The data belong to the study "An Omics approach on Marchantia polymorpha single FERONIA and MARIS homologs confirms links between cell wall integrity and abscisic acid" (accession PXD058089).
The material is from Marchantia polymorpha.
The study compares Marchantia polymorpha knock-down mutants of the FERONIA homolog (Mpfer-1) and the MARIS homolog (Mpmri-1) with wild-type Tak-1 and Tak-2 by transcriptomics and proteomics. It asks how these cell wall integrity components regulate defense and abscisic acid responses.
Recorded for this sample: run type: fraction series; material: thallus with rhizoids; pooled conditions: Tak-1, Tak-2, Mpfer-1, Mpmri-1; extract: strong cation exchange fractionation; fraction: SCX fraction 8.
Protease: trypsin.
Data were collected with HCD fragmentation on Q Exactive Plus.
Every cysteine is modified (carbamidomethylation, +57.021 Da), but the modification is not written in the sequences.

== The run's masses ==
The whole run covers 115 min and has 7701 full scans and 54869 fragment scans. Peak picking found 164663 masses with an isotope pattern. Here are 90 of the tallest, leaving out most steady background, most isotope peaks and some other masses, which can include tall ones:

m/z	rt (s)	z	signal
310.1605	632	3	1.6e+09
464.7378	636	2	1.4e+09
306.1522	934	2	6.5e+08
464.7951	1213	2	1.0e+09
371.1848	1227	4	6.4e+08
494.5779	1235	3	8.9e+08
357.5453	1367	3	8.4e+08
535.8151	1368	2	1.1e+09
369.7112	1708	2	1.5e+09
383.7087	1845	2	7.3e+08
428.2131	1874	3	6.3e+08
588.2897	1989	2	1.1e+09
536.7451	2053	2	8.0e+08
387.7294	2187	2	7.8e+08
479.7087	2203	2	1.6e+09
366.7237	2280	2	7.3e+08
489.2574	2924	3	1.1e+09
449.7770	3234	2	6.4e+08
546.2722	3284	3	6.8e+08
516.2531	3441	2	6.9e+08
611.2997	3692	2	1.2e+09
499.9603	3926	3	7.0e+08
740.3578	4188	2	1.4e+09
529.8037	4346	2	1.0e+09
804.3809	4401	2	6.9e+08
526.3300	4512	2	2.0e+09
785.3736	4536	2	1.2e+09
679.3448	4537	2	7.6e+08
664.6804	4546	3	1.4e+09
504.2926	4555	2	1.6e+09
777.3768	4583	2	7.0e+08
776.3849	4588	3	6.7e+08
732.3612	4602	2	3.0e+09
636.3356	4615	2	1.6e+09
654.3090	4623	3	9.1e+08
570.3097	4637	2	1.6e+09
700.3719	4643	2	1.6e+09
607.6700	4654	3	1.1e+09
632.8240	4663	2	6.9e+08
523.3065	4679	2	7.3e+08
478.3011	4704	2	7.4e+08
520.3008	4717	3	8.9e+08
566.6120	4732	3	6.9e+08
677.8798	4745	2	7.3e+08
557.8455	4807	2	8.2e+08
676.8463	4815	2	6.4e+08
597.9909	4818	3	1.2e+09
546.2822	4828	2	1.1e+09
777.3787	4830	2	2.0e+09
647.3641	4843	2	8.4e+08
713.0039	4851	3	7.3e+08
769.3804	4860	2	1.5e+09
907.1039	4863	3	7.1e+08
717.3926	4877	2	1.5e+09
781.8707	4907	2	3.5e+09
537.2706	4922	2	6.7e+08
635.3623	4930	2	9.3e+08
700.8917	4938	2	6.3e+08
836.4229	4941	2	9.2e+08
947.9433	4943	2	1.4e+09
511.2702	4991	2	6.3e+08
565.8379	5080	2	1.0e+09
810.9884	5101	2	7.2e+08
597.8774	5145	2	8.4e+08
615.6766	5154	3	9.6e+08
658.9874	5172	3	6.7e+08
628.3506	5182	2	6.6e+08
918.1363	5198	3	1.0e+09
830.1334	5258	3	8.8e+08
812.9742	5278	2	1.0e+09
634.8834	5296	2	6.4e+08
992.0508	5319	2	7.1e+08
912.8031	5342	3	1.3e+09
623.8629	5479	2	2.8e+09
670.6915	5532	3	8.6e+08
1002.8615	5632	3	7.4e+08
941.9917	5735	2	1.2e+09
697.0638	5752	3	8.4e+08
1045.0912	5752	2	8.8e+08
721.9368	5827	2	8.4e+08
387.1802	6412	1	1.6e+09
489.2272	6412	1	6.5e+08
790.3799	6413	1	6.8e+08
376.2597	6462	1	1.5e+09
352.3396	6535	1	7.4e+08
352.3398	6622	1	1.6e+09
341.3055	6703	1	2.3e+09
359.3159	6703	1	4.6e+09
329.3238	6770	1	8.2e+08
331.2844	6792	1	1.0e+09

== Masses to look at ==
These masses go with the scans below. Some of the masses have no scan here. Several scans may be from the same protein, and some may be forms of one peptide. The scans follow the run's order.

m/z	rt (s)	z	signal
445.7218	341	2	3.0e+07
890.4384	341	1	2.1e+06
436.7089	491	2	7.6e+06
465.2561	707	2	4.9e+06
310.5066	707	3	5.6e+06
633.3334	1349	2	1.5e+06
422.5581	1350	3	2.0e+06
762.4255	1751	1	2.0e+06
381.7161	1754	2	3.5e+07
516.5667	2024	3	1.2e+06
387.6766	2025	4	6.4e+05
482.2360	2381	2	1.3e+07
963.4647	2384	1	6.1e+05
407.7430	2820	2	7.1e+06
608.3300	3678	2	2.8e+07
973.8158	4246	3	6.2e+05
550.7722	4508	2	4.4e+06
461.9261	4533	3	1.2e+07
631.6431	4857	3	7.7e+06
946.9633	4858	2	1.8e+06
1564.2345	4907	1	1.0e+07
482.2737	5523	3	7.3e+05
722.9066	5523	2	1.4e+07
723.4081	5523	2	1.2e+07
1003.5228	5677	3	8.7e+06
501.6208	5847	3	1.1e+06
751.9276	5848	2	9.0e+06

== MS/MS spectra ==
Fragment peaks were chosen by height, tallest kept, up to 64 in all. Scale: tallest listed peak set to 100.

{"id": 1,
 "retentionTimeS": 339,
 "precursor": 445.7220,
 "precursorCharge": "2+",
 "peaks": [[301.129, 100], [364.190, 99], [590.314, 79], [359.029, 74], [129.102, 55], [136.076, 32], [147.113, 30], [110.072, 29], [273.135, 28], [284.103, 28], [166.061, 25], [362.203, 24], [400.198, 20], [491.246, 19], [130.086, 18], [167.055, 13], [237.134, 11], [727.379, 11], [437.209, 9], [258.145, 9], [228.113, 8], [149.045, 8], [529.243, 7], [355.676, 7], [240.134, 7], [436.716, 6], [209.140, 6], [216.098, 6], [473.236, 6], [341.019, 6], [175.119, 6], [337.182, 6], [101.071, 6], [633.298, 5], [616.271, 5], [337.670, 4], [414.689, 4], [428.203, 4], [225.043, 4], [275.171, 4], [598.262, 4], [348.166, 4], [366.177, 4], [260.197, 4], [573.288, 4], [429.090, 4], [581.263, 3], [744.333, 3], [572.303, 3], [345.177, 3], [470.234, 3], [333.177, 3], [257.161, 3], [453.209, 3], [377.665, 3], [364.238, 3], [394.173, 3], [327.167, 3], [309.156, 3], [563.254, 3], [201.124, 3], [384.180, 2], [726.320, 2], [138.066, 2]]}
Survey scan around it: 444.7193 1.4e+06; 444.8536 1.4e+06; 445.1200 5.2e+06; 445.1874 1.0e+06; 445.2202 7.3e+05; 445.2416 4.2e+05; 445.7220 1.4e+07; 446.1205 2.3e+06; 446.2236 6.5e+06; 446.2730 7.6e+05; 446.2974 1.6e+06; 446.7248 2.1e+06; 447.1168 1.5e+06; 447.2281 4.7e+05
Possible peptides:
* YHVESQK (0.99)
From: SKP1 component dimerisation domain-containing protein (AXG93_4874s1110, A0A176WES8)
Ions assigned: imm Q = 101.071; imm H = 110.072; y1-H2O = 129.102; y1-NH3 = 130.086; imm Y = 136.076; y1 = 147.113; int. HV-CO = 209.140; int. SQ = 216.098; int. HV = 237.134; y2-H2O = 257.161; y2-NH3 = 258.145; a2 = 273.135; y2 = 275.171; b2 = 301.129; y3-NH3 = 345.177; int. HVE-H2O = 348.166; y6-NH3++ = 355.676; y3 = 362.203; y6++ = 364.190; int. HVE = 366.177; b3 = 400.198; precursor-H2O++ = 436.716; precursor-NH3++ = 437.209; int. HVES = 453.209; y4-H2O = 473.236; y4 = 491.246; b4 = 529.243; y5-H2O = 572.303; y5-NH3 = 573.288; y5 = 590.314; b5-H2O = 598.262; b5 = 616.271; b6-H2O = 726.320; y6 = 727.379; b6 = 744.333

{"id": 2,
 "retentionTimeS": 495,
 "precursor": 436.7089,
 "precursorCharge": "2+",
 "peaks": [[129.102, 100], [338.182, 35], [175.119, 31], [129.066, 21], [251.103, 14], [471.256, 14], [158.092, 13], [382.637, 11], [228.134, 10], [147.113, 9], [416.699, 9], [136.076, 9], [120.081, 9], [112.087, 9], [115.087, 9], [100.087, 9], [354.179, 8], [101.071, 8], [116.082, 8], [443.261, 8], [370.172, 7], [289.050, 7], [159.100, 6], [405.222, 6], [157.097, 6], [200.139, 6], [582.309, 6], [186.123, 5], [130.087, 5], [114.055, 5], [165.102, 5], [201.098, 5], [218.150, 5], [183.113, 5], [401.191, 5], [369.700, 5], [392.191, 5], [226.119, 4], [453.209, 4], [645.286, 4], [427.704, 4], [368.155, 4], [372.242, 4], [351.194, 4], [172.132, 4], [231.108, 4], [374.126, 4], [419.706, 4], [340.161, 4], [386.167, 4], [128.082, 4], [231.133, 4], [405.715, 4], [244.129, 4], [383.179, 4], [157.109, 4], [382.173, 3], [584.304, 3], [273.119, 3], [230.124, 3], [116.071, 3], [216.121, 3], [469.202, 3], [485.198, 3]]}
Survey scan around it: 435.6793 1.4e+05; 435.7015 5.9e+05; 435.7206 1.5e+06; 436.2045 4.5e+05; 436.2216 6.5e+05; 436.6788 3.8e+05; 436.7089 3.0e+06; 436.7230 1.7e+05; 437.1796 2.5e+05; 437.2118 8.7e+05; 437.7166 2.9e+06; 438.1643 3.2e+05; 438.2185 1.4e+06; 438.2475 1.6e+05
Possible peptides: unassigned

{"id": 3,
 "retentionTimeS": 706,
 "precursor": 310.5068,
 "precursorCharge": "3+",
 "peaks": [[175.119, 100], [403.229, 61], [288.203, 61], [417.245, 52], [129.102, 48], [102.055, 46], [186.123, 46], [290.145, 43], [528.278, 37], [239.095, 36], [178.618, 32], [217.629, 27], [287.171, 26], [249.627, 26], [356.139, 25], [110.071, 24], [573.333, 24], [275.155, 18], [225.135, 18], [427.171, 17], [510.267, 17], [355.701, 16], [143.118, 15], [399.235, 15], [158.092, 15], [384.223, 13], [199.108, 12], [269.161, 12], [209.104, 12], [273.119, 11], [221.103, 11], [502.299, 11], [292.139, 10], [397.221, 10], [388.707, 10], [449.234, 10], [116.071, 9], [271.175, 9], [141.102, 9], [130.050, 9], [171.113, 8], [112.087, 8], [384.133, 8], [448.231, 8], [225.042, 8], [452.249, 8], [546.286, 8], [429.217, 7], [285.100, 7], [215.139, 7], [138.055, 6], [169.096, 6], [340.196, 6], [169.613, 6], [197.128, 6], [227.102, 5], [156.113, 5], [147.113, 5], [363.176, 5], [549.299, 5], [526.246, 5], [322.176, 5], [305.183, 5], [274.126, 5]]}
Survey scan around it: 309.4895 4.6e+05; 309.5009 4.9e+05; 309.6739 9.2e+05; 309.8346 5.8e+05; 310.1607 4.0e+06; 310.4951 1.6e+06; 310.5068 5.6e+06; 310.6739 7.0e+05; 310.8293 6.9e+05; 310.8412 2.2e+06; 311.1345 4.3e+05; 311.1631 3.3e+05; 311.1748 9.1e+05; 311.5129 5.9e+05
Possible peptides:
* GKTPEEIR (0.90)
* GKTPEELR (0.05)
These differ only by I and L, which have the same mass.
From: SKP1 component dimerisation domain-containing protein (AXG93_4874s1110, A0A176WES8)
Ions assigned, taking the likeliest candidate: imm E = 102.055; imm R-NH3 = 112.087; y1-NH3 = 158.092; b2-NH3 = 169.096; y1 = 175.119; b2 = 186.123; b3-H2O = 269.161; y2-NH3 = 271.175; b3 = 287.171; y2 = 288.203; y5++ = 322.176; b4 = 384.223; y3-H2O = 399.235; y3 = 417.245; y4-H2O = 528.278; y4 = 546.286
Probably co-isolated: AM[Oxidation]HAVIDR, 3+, precursor 310.16. Ions: y2 = 290.145; b3 = 356.139; y3 = 403.229; y4 = 502.299; b5 = 526.246; y5 = 573.333

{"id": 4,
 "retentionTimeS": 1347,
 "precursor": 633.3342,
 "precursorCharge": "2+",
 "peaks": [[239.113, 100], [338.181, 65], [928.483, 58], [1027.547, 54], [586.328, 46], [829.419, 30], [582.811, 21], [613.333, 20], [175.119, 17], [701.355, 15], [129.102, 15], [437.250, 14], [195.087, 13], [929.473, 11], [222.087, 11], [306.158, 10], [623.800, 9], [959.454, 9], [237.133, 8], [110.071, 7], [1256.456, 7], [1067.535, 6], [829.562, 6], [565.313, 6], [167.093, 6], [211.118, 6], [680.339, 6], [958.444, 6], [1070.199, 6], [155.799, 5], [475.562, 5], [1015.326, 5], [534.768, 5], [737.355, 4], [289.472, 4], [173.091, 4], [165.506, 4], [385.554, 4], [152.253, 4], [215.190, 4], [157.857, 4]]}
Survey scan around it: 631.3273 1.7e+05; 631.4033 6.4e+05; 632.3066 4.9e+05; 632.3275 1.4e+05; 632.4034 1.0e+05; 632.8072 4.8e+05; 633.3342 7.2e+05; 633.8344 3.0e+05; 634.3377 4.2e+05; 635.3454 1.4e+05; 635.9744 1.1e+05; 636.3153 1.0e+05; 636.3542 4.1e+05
Possible peptides:
* ASSGALVDARYR (0.90)
From: CN hydrolase domain-containing protein (AXG93_131s1200, A0A176W016)
Ions assigned: y1 = 175.119; y2 = 338.181; y4 = 565.313; b7 = 586.328; y5 = 680.339; b8 = 701.355; b10 = 928.483

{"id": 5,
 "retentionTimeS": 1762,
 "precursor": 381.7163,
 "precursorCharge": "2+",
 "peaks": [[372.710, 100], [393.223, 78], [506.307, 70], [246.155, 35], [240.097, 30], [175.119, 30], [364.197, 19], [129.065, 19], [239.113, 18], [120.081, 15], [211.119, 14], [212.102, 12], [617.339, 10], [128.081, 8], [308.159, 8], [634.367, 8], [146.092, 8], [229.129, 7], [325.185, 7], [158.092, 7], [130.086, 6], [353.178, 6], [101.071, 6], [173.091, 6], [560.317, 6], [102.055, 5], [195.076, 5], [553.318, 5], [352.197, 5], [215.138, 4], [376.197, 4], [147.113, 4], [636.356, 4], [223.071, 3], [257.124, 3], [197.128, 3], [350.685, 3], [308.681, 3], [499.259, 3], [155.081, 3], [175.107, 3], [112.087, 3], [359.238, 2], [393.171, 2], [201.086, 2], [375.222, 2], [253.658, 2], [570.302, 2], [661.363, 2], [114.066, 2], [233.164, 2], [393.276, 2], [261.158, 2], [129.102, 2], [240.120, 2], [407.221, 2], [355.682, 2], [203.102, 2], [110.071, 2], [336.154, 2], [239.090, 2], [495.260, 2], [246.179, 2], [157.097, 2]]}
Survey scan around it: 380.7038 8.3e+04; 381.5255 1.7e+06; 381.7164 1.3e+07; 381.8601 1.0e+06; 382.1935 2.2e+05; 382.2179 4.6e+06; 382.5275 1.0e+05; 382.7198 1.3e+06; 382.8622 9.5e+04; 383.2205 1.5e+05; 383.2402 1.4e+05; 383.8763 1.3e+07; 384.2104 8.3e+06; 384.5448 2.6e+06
Possible peptides:
* AGQFLAR (0.98)
From: J domain-containing protein (AXG93_4101s1200, A0A176VC91)
Ions assigned: a2 = 101.071; imm R-NH3 = 112.087; imm F = 120.081; b2 = 129.065; y1-NH3 = 158.092; y1 = 175.119; a3 = 229.129; int. FL-CO = 233.164; b3-H2O = 239.113; b3-NH3 = 240.097; y2 = 246.155; y4++ = 253.658; b3 = 257.124; int. FL = 261.158; y3 = 359.238; precursor-H2O++ = 372.710; b5-H2O = 499.259; y4 = 506.307; b6-H2O = 570.302; y5-NH3 = 617.339; y5 = 634.367

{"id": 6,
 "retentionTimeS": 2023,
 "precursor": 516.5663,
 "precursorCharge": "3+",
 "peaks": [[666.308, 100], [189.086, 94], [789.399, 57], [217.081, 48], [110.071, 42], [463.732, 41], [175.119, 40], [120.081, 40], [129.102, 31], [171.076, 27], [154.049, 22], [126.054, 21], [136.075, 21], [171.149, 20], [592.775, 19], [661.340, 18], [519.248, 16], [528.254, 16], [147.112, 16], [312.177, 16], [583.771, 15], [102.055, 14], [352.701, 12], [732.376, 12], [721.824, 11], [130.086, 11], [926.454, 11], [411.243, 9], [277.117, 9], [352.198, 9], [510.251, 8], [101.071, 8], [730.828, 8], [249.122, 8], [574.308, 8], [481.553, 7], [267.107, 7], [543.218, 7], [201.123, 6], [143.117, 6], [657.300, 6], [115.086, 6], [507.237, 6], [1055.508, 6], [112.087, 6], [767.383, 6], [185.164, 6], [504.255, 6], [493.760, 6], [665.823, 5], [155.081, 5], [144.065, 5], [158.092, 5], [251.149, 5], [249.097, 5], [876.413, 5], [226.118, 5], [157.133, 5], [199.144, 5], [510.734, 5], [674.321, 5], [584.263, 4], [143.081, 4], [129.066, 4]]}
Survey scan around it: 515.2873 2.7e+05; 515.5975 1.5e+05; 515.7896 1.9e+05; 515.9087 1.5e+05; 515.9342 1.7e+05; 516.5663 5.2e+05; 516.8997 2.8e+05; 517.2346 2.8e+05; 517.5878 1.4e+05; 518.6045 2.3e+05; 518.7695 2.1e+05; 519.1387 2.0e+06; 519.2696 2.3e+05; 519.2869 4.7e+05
Possible peptides:
* SEFEEHGASYVHR (0.99)
From: Actin-related protein 4 (AXG93_4685s1000, A0A176WKC8)
Ions assigned: int. GA-CO = 101.071; imm E = 102.055; imm H = 110.071; imm R-NH3 = 112.087; imm F = 120.081; int. GA = 129.066; imm Y = 136.075; y1-NH3 = 158.092; y1 = 175.119; a2 = 189.086; b2 = 217.081; int. EH-H2O = 249.097; int. EF-CO = 249.122; int. EH = 267.107; int. EF = 277.117; y2 = 312.177; y3 = 411.243; y8++ = 463.732; y9-H2O++ = 519.248; y9++ = 528.254; int. FEEH = 543.218; y4 = 574.308; y10-H2O++ = 583.771; y10-NH3++ = 584.263; y10++ = 592.775; y11-H2O++ = 657.300; y5 = 661.340; y11++ = 666.308; y12-H2O++ = 721.824; y12++ = 730.828; y6 = 732.376; y7 = 789.399; y8 = 926.454; y9 = 1055.508

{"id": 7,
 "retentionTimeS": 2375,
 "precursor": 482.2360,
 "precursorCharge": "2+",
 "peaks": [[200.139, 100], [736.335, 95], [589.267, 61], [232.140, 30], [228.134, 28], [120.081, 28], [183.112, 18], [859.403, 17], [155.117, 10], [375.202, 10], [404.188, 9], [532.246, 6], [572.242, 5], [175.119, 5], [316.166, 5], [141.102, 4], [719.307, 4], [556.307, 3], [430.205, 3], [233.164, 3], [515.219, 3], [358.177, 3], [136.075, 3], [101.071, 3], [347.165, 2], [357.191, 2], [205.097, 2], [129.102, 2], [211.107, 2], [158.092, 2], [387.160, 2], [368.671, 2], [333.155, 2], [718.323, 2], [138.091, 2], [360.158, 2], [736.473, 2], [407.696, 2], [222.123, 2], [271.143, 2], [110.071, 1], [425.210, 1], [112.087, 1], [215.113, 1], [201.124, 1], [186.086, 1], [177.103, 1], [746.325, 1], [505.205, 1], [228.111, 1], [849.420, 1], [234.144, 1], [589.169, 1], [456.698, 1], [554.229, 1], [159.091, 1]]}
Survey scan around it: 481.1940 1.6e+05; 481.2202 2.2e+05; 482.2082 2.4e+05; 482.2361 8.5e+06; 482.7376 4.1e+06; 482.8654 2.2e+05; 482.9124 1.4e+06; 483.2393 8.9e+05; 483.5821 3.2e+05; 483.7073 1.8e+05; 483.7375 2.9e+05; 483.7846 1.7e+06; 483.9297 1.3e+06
Possible peptides:
* NLFGQGDGR (0.99)
From: ArsA/GET3 Anion-transporting ATPase-like domain-containing protein (Mp_3g10760, A0AAF6AZG9)
Ions assigned: imm Q = 101.071; imm R-NH3 = 112.087; imm F = 120.081; y1-NH3 = 158.092; y1 = 175.119; int. FG-CO = 177.103; int. GQ = 186.086; a2 = 200.139; int. FG = 205.097; b2-NH3 = 211.107; y2-NH3 = 215.113; b2 = 228.134; y2 = 232.140; int. FGQ = 333.155; y3 = 347.165; b3-H2O = 357.191; b3-NH3 = 358.177; y7-NH3++ = 360.158; y7++ = 368.671; b3 = 375.202; y4-NH3 = 387.160; y4 = 404.188; y8++ = 425.210; y5-NH3 = 515.219; y5 = 532.246; y6-NH3 = 572.242; y6 = 589.267; y7-H2O = 718.323; y7-NH3 = 719.307; y7 = 736.335; y8 = 849.420

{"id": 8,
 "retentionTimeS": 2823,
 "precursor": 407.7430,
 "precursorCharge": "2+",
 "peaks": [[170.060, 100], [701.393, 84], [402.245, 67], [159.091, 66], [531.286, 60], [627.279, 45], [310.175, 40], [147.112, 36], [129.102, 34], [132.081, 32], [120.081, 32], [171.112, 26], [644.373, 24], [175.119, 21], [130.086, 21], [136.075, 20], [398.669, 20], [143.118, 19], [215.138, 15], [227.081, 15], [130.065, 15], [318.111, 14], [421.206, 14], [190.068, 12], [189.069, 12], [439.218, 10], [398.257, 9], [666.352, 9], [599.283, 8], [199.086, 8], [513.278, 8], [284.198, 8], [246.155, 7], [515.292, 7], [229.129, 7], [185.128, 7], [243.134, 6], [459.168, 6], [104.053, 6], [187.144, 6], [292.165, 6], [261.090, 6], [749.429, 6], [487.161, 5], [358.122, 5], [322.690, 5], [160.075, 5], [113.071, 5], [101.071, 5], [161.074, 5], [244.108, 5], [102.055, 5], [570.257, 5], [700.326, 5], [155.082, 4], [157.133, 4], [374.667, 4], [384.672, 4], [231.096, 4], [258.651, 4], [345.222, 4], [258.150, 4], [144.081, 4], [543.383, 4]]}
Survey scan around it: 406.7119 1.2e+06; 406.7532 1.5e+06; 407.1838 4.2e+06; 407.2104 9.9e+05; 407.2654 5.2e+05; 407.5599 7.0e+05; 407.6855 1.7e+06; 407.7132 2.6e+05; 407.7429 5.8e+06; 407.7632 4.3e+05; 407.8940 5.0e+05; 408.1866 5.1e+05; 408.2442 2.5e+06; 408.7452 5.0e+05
Possible peptides:
* LGLEGVAR (0.99)
From: ATP-grasp domain-containing protein (Mp_5g20000, A0AAF6BK97)
Ions assigned: imm E = 102.055; a2 = 143.118; b2 = 171.112; y1 = 175.119; y2-NH3 = 229.129; y2 = 246.155; b3 = 284.198; y6++ = 322.690; y3 = 345.222; y4 = 402.245; y5-H2O = 513.278; y5 = 531.286; y6 = 644.373; y7 = 701.393

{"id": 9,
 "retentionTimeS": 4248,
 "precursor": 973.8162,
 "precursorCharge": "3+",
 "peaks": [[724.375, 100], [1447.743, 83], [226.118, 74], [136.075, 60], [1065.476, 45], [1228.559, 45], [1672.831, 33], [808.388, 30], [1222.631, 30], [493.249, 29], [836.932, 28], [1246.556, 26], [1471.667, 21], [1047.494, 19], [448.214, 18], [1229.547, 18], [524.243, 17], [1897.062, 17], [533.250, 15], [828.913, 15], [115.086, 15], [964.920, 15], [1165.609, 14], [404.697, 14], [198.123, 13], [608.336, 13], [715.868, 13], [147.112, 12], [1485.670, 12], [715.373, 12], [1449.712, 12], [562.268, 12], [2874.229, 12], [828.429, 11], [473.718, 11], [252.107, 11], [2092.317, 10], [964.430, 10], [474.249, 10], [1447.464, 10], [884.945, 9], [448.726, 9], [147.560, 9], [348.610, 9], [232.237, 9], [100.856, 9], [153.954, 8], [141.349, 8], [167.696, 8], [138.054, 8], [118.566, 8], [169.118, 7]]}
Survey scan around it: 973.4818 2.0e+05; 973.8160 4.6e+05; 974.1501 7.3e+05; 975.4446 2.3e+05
Possible peptides:
* NHAAVSVESSTYPQPQGSQTQLGGYALK at M+1 (0.90)
From: J domain-containing protein (AXG93_4101s1200, A0A176VC91)
Ions assigned: imm Y = 136.075; y1 = 147.112; int. PQ-CO = 198.123; int. PQ = 226.118; b2 = 252.107; b8++ = 404.697; b9++ = 448.214; b5 = 493.249; b11-H2O++ = 533.250; b6-H2O = 562.268; y6 = 608.336; y14-H2O++ = 715.373; y14-NH3++ = 715.868; y14++ = 724.375; b8 = 808.388; y16++ = 836.932; y20-NH3++ = 1047.494; y11 = 1165.609; y12 = 1222.631; b12-H2O = 1228.559; b12 = 1246.556; y14 = 1447.743; b14 = 1471.667

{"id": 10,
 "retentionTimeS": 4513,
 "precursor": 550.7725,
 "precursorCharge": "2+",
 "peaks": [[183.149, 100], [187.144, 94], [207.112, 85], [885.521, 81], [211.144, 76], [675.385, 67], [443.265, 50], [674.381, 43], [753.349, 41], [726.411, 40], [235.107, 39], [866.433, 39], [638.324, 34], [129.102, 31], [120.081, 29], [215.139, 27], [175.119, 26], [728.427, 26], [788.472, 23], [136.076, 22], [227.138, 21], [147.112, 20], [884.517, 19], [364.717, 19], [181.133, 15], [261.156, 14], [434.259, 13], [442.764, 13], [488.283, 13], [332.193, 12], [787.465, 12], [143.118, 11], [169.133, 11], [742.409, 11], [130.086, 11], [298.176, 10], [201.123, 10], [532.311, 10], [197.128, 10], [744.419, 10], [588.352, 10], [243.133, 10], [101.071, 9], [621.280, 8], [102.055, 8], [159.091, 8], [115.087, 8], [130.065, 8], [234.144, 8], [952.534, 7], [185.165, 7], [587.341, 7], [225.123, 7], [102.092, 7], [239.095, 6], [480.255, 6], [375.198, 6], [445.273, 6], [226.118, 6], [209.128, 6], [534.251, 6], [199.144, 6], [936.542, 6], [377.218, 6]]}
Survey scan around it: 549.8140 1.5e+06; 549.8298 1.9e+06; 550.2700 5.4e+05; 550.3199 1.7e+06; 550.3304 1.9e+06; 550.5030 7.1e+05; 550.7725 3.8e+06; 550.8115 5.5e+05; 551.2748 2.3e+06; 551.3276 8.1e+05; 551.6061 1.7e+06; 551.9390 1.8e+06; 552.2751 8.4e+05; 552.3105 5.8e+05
Possible peptides:
* SFLDGTFASR (0.99)
From: ATP-grasp domain-containing protein (Mp_5g20000, A0AAF6BK97)
Ions assigned: imm F = 120.081; y1 = 175.119; a2 = 207.112; b2 = 235.107; y4 = 480.255; b6 = 621.280; y6 = 638.324; y7 = 753.349; y8 = 866.433
Probably co-isolated: TIPLSVIAER, 2+, precursor 549.83. Ions: b2 = 215.139; y3 = 375.198; y4 = 488.283; y6 = 674.381; y7 = 787.465; y8 = 884.517

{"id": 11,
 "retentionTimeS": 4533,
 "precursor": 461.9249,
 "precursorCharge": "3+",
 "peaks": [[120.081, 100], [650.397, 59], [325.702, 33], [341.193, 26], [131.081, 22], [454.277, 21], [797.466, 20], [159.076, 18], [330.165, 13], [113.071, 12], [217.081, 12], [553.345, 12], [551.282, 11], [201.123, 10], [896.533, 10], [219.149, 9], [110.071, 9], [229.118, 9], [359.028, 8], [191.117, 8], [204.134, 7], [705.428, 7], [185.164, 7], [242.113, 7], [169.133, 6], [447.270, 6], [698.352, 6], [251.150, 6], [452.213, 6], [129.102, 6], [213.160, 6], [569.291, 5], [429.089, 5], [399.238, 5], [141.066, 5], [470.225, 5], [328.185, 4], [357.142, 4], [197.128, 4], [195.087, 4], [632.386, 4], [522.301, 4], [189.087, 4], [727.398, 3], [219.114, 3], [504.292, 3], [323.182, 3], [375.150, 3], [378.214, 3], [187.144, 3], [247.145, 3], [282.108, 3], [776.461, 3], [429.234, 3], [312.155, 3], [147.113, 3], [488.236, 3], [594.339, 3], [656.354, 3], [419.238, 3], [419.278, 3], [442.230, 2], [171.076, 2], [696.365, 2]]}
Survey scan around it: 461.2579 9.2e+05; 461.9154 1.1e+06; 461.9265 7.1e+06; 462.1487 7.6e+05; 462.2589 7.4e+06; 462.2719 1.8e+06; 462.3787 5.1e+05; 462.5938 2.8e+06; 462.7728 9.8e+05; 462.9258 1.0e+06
Possible peptides:
* GTTDIVFPVLHGK (0.99)
From: ATP-grasp domain-containing protein (Mp_5g20000, A0AAF6BK97)
Ions assigned: imm H = 110.071; imm F = 120.081; y1-H2O = 129.102; a2 = 131.081; b2-H2O = 141.066; y1 = 147.113; b2 = 159.076; int. PV-CO = 169.133; int. IV-CO = 185.164; int. TD-CO = 189.087; int. HG = 195.087; int. PV = 197.128; int. DI-CO = 201.123; y2 = 204.134; int. IV = 213.160; int. TD = 217.081; int. VF-CO = 219.149; int. DI = 229.118; b3-H2O = 242.113; int. VF = 247.145; int. LH = 251.150; int. TDI-H2O = 312.155; y3-H2O = 323.182; y6++ = 325.702; int. DIV = 328.185; int. TDI = 330.165; y3 = 341.193; b4-H2O = 357.142; b4 = 375.150; y7++ = 399.238; int. TDIV = 429.234; int. PVLH = 447.270; y4 = 454.277; b5-H2O = 470.225; b5 = 488.236; int. PVLHG = 504.292; y5 = 553.345; b6-H2O = 569.291; y6 = 650.397; y7 = 797.466; y8 = 896.533

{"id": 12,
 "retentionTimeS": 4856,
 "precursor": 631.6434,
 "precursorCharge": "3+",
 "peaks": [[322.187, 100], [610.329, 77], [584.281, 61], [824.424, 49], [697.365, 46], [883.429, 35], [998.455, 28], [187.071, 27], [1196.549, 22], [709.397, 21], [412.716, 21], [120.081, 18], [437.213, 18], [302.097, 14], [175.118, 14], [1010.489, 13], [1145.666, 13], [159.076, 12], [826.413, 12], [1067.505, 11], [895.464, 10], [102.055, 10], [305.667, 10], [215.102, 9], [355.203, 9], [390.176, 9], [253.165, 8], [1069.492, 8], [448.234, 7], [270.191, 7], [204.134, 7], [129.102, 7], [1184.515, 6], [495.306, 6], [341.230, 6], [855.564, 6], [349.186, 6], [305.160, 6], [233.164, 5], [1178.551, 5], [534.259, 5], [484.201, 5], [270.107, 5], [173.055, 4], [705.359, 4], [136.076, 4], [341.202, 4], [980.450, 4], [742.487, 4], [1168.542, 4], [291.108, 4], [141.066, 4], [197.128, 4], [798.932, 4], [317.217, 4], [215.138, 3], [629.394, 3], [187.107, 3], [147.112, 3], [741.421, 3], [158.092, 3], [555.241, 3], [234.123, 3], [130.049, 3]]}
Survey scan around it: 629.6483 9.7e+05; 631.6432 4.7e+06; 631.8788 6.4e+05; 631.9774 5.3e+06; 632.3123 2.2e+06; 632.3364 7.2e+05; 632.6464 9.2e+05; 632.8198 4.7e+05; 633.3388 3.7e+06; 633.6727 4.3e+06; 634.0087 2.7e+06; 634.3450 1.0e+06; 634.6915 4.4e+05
Possible peptides:
* LRAPGDVDADGEIFDFR (0.99)
From: ATP-grasp domain-containing protein (Mp_5g20000, A0AAF6BK97)
Ions assigned: imm E = 102.055; imm F = 120.081; y1-NH3 = 158.092; int. DA-CO = 159.076; int. GD = 173.055; y1 = 175.118; int. DA = 187.071; int. DV-CO = 187.107; int. DV = 215.102; b2-NH3 = 253.165; int. PGD = 270.107; b2 = 270.191; int. DAD = 302.097; y2-NH3 = 305.160; b6++ = 305.667; y2 = 322.187; b3 = 341.230; y5++ = 349.186; b7++ = 355.203; b8++ = 412.716; y3 = 437.213; b9++ = 448.234; int. PGDVD = 484.201; b5 = 495.306; b11++ = 534.259; int. PGDVDA = 555.241; y4 = 584.281; b6 = 610.329; y5 = 697.365; b7 = 709.397; b8 = 824.424; y6 = 826.413; y7 = 883.429; b9 = 895.464; y8-H2O = 980.450; y8 = 998.455; b10 = 1010.489; b11 = 1067.505; y9 = 1069.492; b12-H2O = 1178.551; y10 = 1184.515; b12 = 1196.549

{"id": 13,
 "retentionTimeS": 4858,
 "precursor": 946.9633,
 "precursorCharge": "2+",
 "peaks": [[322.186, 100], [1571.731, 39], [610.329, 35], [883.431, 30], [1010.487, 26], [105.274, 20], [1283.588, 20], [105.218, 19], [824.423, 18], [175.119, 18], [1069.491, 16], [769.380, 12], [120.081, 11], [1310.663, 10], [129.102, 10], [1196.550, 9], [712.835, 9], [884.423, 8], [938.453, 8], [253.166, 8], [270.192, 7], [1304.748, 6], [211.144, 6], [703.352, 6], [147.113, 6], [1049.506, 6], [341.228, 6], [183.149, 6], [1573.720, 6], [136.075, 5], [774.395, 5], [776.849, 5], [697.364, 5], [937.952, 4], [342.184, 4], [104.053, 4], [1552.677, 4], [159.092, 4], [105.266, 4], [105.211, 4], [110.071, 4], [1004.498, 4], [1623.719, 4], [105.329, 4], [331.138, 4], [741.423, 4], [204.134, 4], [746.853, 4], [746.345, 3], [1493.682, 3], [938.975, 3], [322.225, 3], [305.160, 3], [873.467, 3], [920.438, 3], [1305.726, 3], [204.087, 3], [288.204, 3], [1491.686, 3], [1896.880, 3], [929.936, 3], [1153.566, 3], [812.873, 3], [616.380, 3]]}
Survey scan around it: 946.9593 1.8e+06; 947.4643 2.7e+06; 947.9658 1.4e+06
The same neutral mass as scan 12, at another charge and at about the same time. Shared peaks include that scan's b8, b10, b12, y1, y2, y5, y7 and y9.
Possible peptides:
* LRAPGDVDADGEIFDFR (0.99)
From: ATP-grasp domain-containing protein (Mp_5g20000, A0AAF6BK97)
Ions assigned: imm F = 120.081; y1 = 175.119; b2-NH3 = 253.166; b2 = 270.192; y2-NH3 = 305.160; y2 = 322.186; b3 = 341.228; b6 = 610.329; y5 = 697.364; y14++ = 776.849; b8 = 824.423; y7 = 883.431; precursor-H2O++ = 937.952; precursor-NH3++ = 938.453; b10 = 1010.487; b11-H2O = 1049.506; y9 = 1069.491; b12 = 1196.550; y11 = 1283.588; y14 = 1552.677; b15 = 1571.731; y15 = 1623.719

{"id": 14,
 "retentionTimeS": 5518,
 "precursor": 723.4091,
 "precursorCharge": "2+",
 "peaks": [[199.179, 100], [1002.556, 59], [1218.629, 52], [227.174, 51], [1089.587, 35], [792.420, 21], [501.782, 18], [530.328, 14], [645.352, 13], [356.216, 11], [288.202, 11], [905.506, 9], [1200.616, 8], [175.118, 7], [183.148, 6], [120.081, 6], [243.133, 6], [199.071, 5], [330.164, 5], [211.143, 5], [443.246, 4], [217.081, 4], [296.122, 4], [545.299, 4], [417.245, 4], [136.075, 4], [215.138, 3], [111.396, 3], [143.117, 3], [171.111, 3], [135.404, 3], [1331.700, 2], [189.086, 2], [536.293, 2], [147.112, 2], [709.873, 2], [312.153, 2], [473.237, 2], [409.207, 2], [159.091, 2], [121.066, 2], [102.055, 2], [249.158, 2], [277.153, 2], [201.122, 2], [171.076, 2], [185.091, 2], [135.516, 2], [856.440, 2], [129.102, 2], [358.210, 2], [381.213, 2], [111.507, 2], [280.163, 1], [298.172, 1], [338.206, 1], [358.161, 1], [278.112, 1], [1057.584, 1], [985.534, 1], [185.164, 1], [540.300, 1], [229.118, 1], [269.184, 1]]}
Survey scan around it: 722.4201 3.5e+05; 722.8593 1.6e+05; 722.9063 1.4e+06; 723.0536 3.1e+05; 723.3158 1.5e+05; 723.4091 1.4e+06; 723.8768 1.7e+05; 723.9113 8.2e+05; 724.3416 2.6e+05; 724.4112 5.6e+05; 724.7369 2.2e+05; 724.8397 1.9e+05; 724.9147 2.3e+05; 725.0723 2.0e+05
Possible peptides:
* LIESPLFDLEIR at M+1 (0.99)
From: ArsA/GET3 Anion-transporting ATPase-like domain-containing protein (Mp_3g10760, A0AAF6AZG9)
Ions assigned: imm E = 102.055; imm F = 120.081; y1 = 175.118; int. PL-CO = 183.148; int. SP = 185.091; int. ES-CO = 189.086; int. ES-H2O = 199.071; a2 = 199.179; int. DL-CO = 201.122; int. PL = 211.143; int. IE-CO = 215.138; int. ES = 217.081; b2 = 227.174; int. DL = 229.118; int. IE = 243.133; int. SPL-H2O = 280.163; y2 = 288.202; int. SPL = 298.172; int. IES-H2O = 312.153; int. IES = 330.164; b3-H2O = 338.206; b3 = 356.216; int. DLE = 358.161; int. PLF = 358.210; y3 = 417.245; b4 = 443.246; int. PLFD = 473.237; y8++ = 501.782; y4 = 530.328; y9-H2O++ = 536.293; b5 = 540.300; y9++ = 545.299; y5 = 645.352; y6 = 792.420; y7 = 905.506; y8-NH3 = 985.534; y8 = 1002.556; y9 = 1089.587; y10-H2O = 1200.616; y10 = 1218.629

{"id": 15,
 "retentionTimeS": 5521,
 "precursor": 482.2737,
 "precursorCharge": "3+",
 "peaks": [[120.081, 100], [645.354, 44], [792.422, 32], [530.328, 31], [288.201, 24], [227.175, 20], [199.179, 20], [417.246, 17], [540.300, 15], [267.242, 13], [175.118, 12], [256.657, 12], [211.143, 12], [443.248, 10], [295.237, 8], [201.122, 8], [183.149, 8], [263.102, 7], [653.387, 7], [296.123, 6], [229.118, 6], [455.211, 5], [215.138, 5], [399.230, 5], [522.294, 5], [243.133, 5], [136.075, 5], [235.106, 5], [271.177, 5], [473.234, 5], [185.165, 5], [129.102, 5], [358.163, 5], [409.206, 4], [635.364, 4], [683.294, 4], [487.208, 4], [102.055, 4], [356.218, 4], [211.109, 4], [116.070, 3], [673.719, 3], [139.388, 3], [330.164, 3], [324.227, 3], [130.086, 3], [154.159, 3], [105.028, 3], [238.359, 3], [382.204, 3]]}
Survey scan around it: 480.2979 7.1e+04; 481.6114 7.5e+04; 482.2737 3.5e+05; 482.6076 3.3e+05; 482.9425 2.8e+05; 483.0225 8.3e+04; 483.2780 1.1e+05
Possible peptides:
* LIESPLFDLEIR (0.99)
From: ArsA/GET3 Anion-transporting ATPase-like domain-containing protein (Mp_3g10760, A0AAF6AZG9)
Ions assigned: imm E = 102.055; imm F = 120.081; y1 = 175.118; int. PL-CO = 183.149; a2 = 199.179; int. DL-CO = 201.122; int. PL = 211.143; int. IE-CO = 215.138; b2 = 227.175; int. DL = 229.118; int. FD-CO = 235.106; int. IE = 243.133; int. FD = 263.102; y2-NH3 = 271.177; y2 = 288.201; int. IES = 330.164; b3 = 356.218; int. DLE = 358.163; y3-H2O = 399.230; y3 = 417.246; b4 = 443.248; b5-H2O = 522.294; y4 = 530.328; b5 = 540.300; y5 = 645.354; b6 = 653.387; y6 = 792.422

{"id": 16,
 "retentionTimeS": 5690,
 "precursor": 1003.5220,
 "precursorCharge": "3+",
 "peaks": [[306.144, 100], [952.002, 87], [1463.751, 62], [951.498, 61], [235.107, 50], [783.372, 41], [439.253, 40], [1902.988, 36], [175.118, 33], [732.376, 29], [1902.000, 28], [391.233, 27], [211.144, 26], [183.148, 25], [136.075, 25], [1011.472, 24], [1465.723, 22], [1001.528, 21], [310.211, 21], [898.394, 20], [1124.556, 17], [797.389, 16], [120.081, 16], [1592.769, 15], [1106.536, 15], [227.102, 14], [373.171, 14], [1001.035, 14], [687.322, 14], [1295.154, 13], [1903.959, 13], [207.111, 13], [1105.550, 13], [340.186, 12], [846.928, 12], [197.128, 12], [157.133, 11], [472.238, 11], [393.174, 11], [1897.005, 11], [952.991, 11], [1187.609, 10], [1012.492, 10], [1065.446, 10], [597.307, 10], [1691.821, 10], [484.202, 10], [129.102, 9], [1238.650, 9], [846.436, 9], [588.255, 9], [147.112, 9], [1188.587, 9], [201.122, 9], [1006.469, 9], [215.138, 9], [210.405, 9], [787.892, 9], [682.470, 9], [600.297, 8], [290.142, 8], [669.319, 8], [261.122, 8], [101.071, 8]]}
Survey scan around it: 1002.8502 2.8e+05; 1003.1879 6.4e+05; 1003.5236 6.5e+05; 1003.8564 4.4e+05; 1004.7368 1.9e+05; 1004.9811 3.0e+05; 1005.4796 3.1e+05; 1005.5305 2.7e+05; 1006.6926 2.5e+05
Possible peptides: no confident match
Seems to contain ions of: YAAISQDSGLVPIVEPEILLDGEHGIDR, 3+, precursor 1002.85. Ions: y1 = 175.118; b2 = 235.107; b3 = 306.144; y5 = 597.307; y7 = 783.372; b11 = 1105.550; y13 = 1463.751; y17 = 1902.000

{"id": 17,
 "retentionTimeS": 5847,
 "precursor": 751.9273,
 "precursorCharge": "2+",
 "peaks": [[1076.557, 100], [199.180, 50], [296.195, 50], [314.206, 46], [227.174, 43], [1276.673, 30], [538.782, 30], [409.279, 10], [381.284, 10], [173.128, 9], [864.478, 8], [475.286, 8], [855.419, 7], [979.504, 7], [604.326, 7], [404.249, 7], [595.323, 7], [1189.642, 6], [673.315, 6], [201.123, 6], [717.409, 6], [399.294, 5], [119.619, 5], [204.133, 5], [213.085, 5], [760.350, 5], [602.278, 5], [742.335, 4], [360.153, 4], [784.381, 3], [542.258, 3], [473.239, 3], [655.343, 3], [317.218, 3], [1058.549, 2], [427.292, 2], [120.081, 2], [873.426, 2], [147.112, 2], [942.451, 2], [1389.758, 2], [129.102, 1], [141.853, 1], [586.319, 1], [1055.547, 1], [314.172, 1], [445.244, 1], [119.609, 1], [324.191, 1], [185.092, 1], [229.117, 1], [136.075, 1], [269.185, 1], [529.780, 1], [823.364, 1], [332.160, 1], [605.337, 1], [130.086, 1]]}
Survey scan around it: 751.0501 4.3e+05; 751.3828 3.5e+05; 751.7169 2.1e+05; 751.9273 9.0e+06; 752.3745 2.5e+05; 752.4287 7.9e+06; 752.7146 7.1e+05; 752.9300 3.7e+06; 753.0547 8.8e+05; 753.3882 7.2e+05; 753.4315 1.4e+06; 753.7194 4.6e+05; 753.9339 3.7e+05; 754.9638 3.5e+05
Possible peptides:
* LLSLPDFLEASIGK (0.99)
From: ArsA/GET3 Anion-transporting ATPase-like domain-containing protein (Mp_3g10760, A0AAF6AZG9)
Ions assigned: imm F = 120.081; y1-H2O = 129.102; y1-NH3 = 130.086; y1 = 147.112; int. LS-CO = 173.128; int. PD-CO = 185.092; a2 = 199.180; int. LS = 201.123; y2 = 204.133; int. PD = 213.085; b2 = 227.174; b3-H2O = 296.195; b3 = 314.206; y3 = 317.218; int. PDF = 360.153; a4 = 399.294; y4 = 404.249; b4-H2O = 409.279; b4 = 427.292; int. LPDF = 473.239; y5 = 475.286; y10-H2O++ = 529.780; y10++ = 538.782; y6-H2O = 586.319; y11++ = 595.323; int. PDFLE = 602.278; y6 = 604.326; int. PDFLEA = 673.315; y7 = 717.409; y8 = 864.478; y9 = 979.504; y10-H2O = 1058.549; y10 = 1076.557; y11 = 1189.642; y12 = 1276.673; y13 = 1389.758

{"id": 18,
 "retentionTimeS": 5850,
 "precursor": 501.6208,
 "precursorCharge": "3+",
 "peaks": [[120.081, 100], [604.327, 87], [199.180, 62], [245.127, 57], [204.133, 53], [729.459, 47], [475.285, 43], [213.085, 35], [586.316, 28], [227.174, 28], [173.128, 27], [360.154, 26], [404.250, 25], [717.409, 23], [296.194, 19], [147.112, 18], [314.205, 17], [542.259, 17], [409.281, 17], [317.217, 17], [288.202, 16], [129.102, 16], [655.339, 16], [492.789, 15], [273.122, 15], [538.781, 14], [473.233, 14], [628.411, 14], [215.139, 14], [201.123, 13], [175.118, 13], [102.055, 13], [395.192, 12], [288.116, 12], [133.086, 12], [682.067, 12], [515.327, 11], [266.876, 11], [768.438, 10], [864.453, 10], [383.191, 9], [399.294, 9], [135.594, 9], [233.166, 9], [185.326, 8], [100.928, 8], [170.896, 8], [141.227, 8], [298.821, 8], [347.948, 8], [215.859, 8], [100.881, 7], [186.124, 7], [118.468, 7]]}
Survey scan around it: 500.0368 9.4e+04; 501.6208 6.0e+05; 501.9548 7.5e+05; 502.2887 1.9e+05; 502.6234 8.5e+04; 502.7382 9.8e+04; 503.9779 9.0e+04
The same neutral mass as scan 17, in a different charge state and at about the same time. Shared peaks include scan 17's y1, y2, y3, y4, y5, y6, y7 and y10++.
Possible peptides:
* LLSLPDFLEASIGK (0.99)
From: ArsA/GET3 Anion-transporting ATPase-like domain-containing protein (Mp_3g10760, A0AAF6AZG9)
Ions assigned: imm E = 102.055; imm F = 120.081; y1-H2O = 129.102; y1 = 147.112; int. LS-CO = 173.128; y2-H2O = 186.124; a2 = 199.180; int. LS = 201.123; y2 = 204.133; int. PD = 213.085; b2 = 227.174; int. EAS = 288.116; b3-H2O = 296.194; b3 = 314.205; y3 = 317.217; int. PDF = 360.154; y4 = 404.250; b4-H2O = 409.281; y5 = 475.285; y10++ = 538.781; y6-H2O = 586.316; y6 = 604.327; y7 = 717.409

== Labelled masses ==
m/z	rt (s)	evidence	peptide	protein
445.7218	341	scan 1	YHVESQK	SKP1 component dimerisation domain-containing protein (A0A176WES8)
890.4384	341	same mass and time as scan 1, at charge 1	YHVESQK	SKP1 component dimerisation domain-containing protein (A0A176WES8)
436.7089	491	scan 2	no label	-
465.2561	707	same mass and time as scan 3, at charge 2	GKTPEEIR	SKP1 component dimerisation domain-containing protein (A0A176WES8)
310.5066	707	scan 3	GKTPEEIR	SKP1 component dimerisation domain-containing protein (A0A176WES8)
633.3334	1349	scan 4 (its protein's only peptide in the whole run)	ASSGALVDARYR	CN hydrolase domain-containing protein (A0A176W016) (rests on one peptide)
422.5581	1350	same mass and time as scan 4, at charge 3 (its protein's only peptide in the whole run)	ASSGALVDARYR	CN hydrolase domain-containing protein (A0A176W016) (rests on one peptide)
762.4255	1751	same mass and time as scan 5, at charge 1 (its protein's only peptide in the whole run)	AGQFLAR	J domain-containing protein (A0A176VC91) (rests on one peptide)
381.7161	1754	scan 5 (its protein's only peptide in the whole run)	AGQFLAR	J domain-containing protein (A0A176VC91) (rests on one peptide)
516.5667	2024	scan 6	SEFEEHGASYVHR	Actin-related protein 4 (A0A176WKC8)
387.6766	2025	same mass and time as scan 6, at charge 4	SEFEEHGASYVHR	Actin-related protein 4 (A0A176WKC8)
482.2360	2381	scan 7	NLFGQGDGR	ArsA/GET3 Anion-transporting ATPase-like domain-containing protein (A0AAF6AZG9)
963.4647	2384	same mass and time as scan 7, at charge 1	NLFGQGDGR	ArsA/GET3 Anion-transporting ATPase-like domain-containing protein (A0AAF6AZG9)
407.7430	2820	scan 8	LGLEGVAR	ATP-grasp domain-containing protein (A0AAF6BK97)
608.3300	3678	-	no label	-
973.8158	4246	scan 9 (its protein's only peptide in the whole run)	NHAAVSVESSTYPQPQGSQTQLGGYALK at M+1	J domain-containing protein (A0A176VC91) (rests on one peptide)
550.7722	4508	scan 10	SFLDGTFASR	ATP-grasp domain-containing protein (A0AAF6BK97)
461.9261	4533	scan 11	GTTDIVFPVLHGK	ATP-grasp domain-containing protein (A0AAF6BK97)
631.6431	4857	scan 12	LRAPGDVDADGEIFDFR	ATP-grasp domain-containing protein (A0AAF6BK97)
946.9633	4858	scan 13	LRAPGDVDADGEIFDFR	ATP-grasp domain-containing protein (A0AAF6BK97)
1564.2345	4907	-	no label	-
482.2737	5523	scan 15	LIESPLFDLEIR	ArsA/GET3 Anion-transporting ATPase-like domain-containing protein (A0AAF6AZG9)
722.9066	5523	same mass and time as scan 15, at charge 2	LIESPLFDLEIR	ArsA/GET3 Anion-transporting ATPase-like domain-containing protein (A0AAF6AZG9)
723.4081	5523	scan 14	LIESPLFDLEIR at M+1	ArsA/GET3 Anion-transporting ATPase-like domain-containing protein (A0AAF6AZG9)
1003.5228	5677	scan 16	no label	-
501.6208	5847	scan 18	LLSLPDFLEASIGK	ArsA/GET3 Anion-transporting ATPase-like domain-containing protein (A0AAF6AZG9)
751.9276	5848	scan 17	LLSLPDFLEASIGK	ArsA/GET3 Anion-transporting ATPase-like domain-containing protein (A0AAF6AZG9)

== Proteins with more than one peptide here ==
- Scans 1 and 3: 2 peptides of SKP1 component dimerisation domain-containing protein (AXG93_4874s1110, A0A176WES8). These scans cover residues 252-258 and 315-322 of its 348 residues.
- Scans 5 and 9: 2 peptides of J domain-containing protein (AXG93_4101s1200, A0A176VC91). These scans cover residues 1398-1425 and 1665-1671 of its 1809 residues.
- Scans 7, 14, 15, 17 and 18: 3 peptides of ArsA/GET3 Anion-transporting ATPase-like domain-containing protein (Mp_3g10760, A0AAF6AZG9). These scans cover residues 290-303, 320-328 and 429-440 of its 454 residues.
- Scans 8, 10, 11, 12 and 13: 4 peptides of ATP-grasp domain-containing protein (Mp_5g20000, A0AAF6BK97). These scans cover residues 182-194, 347-363, 724-733 and 914-921 of its 984 residues.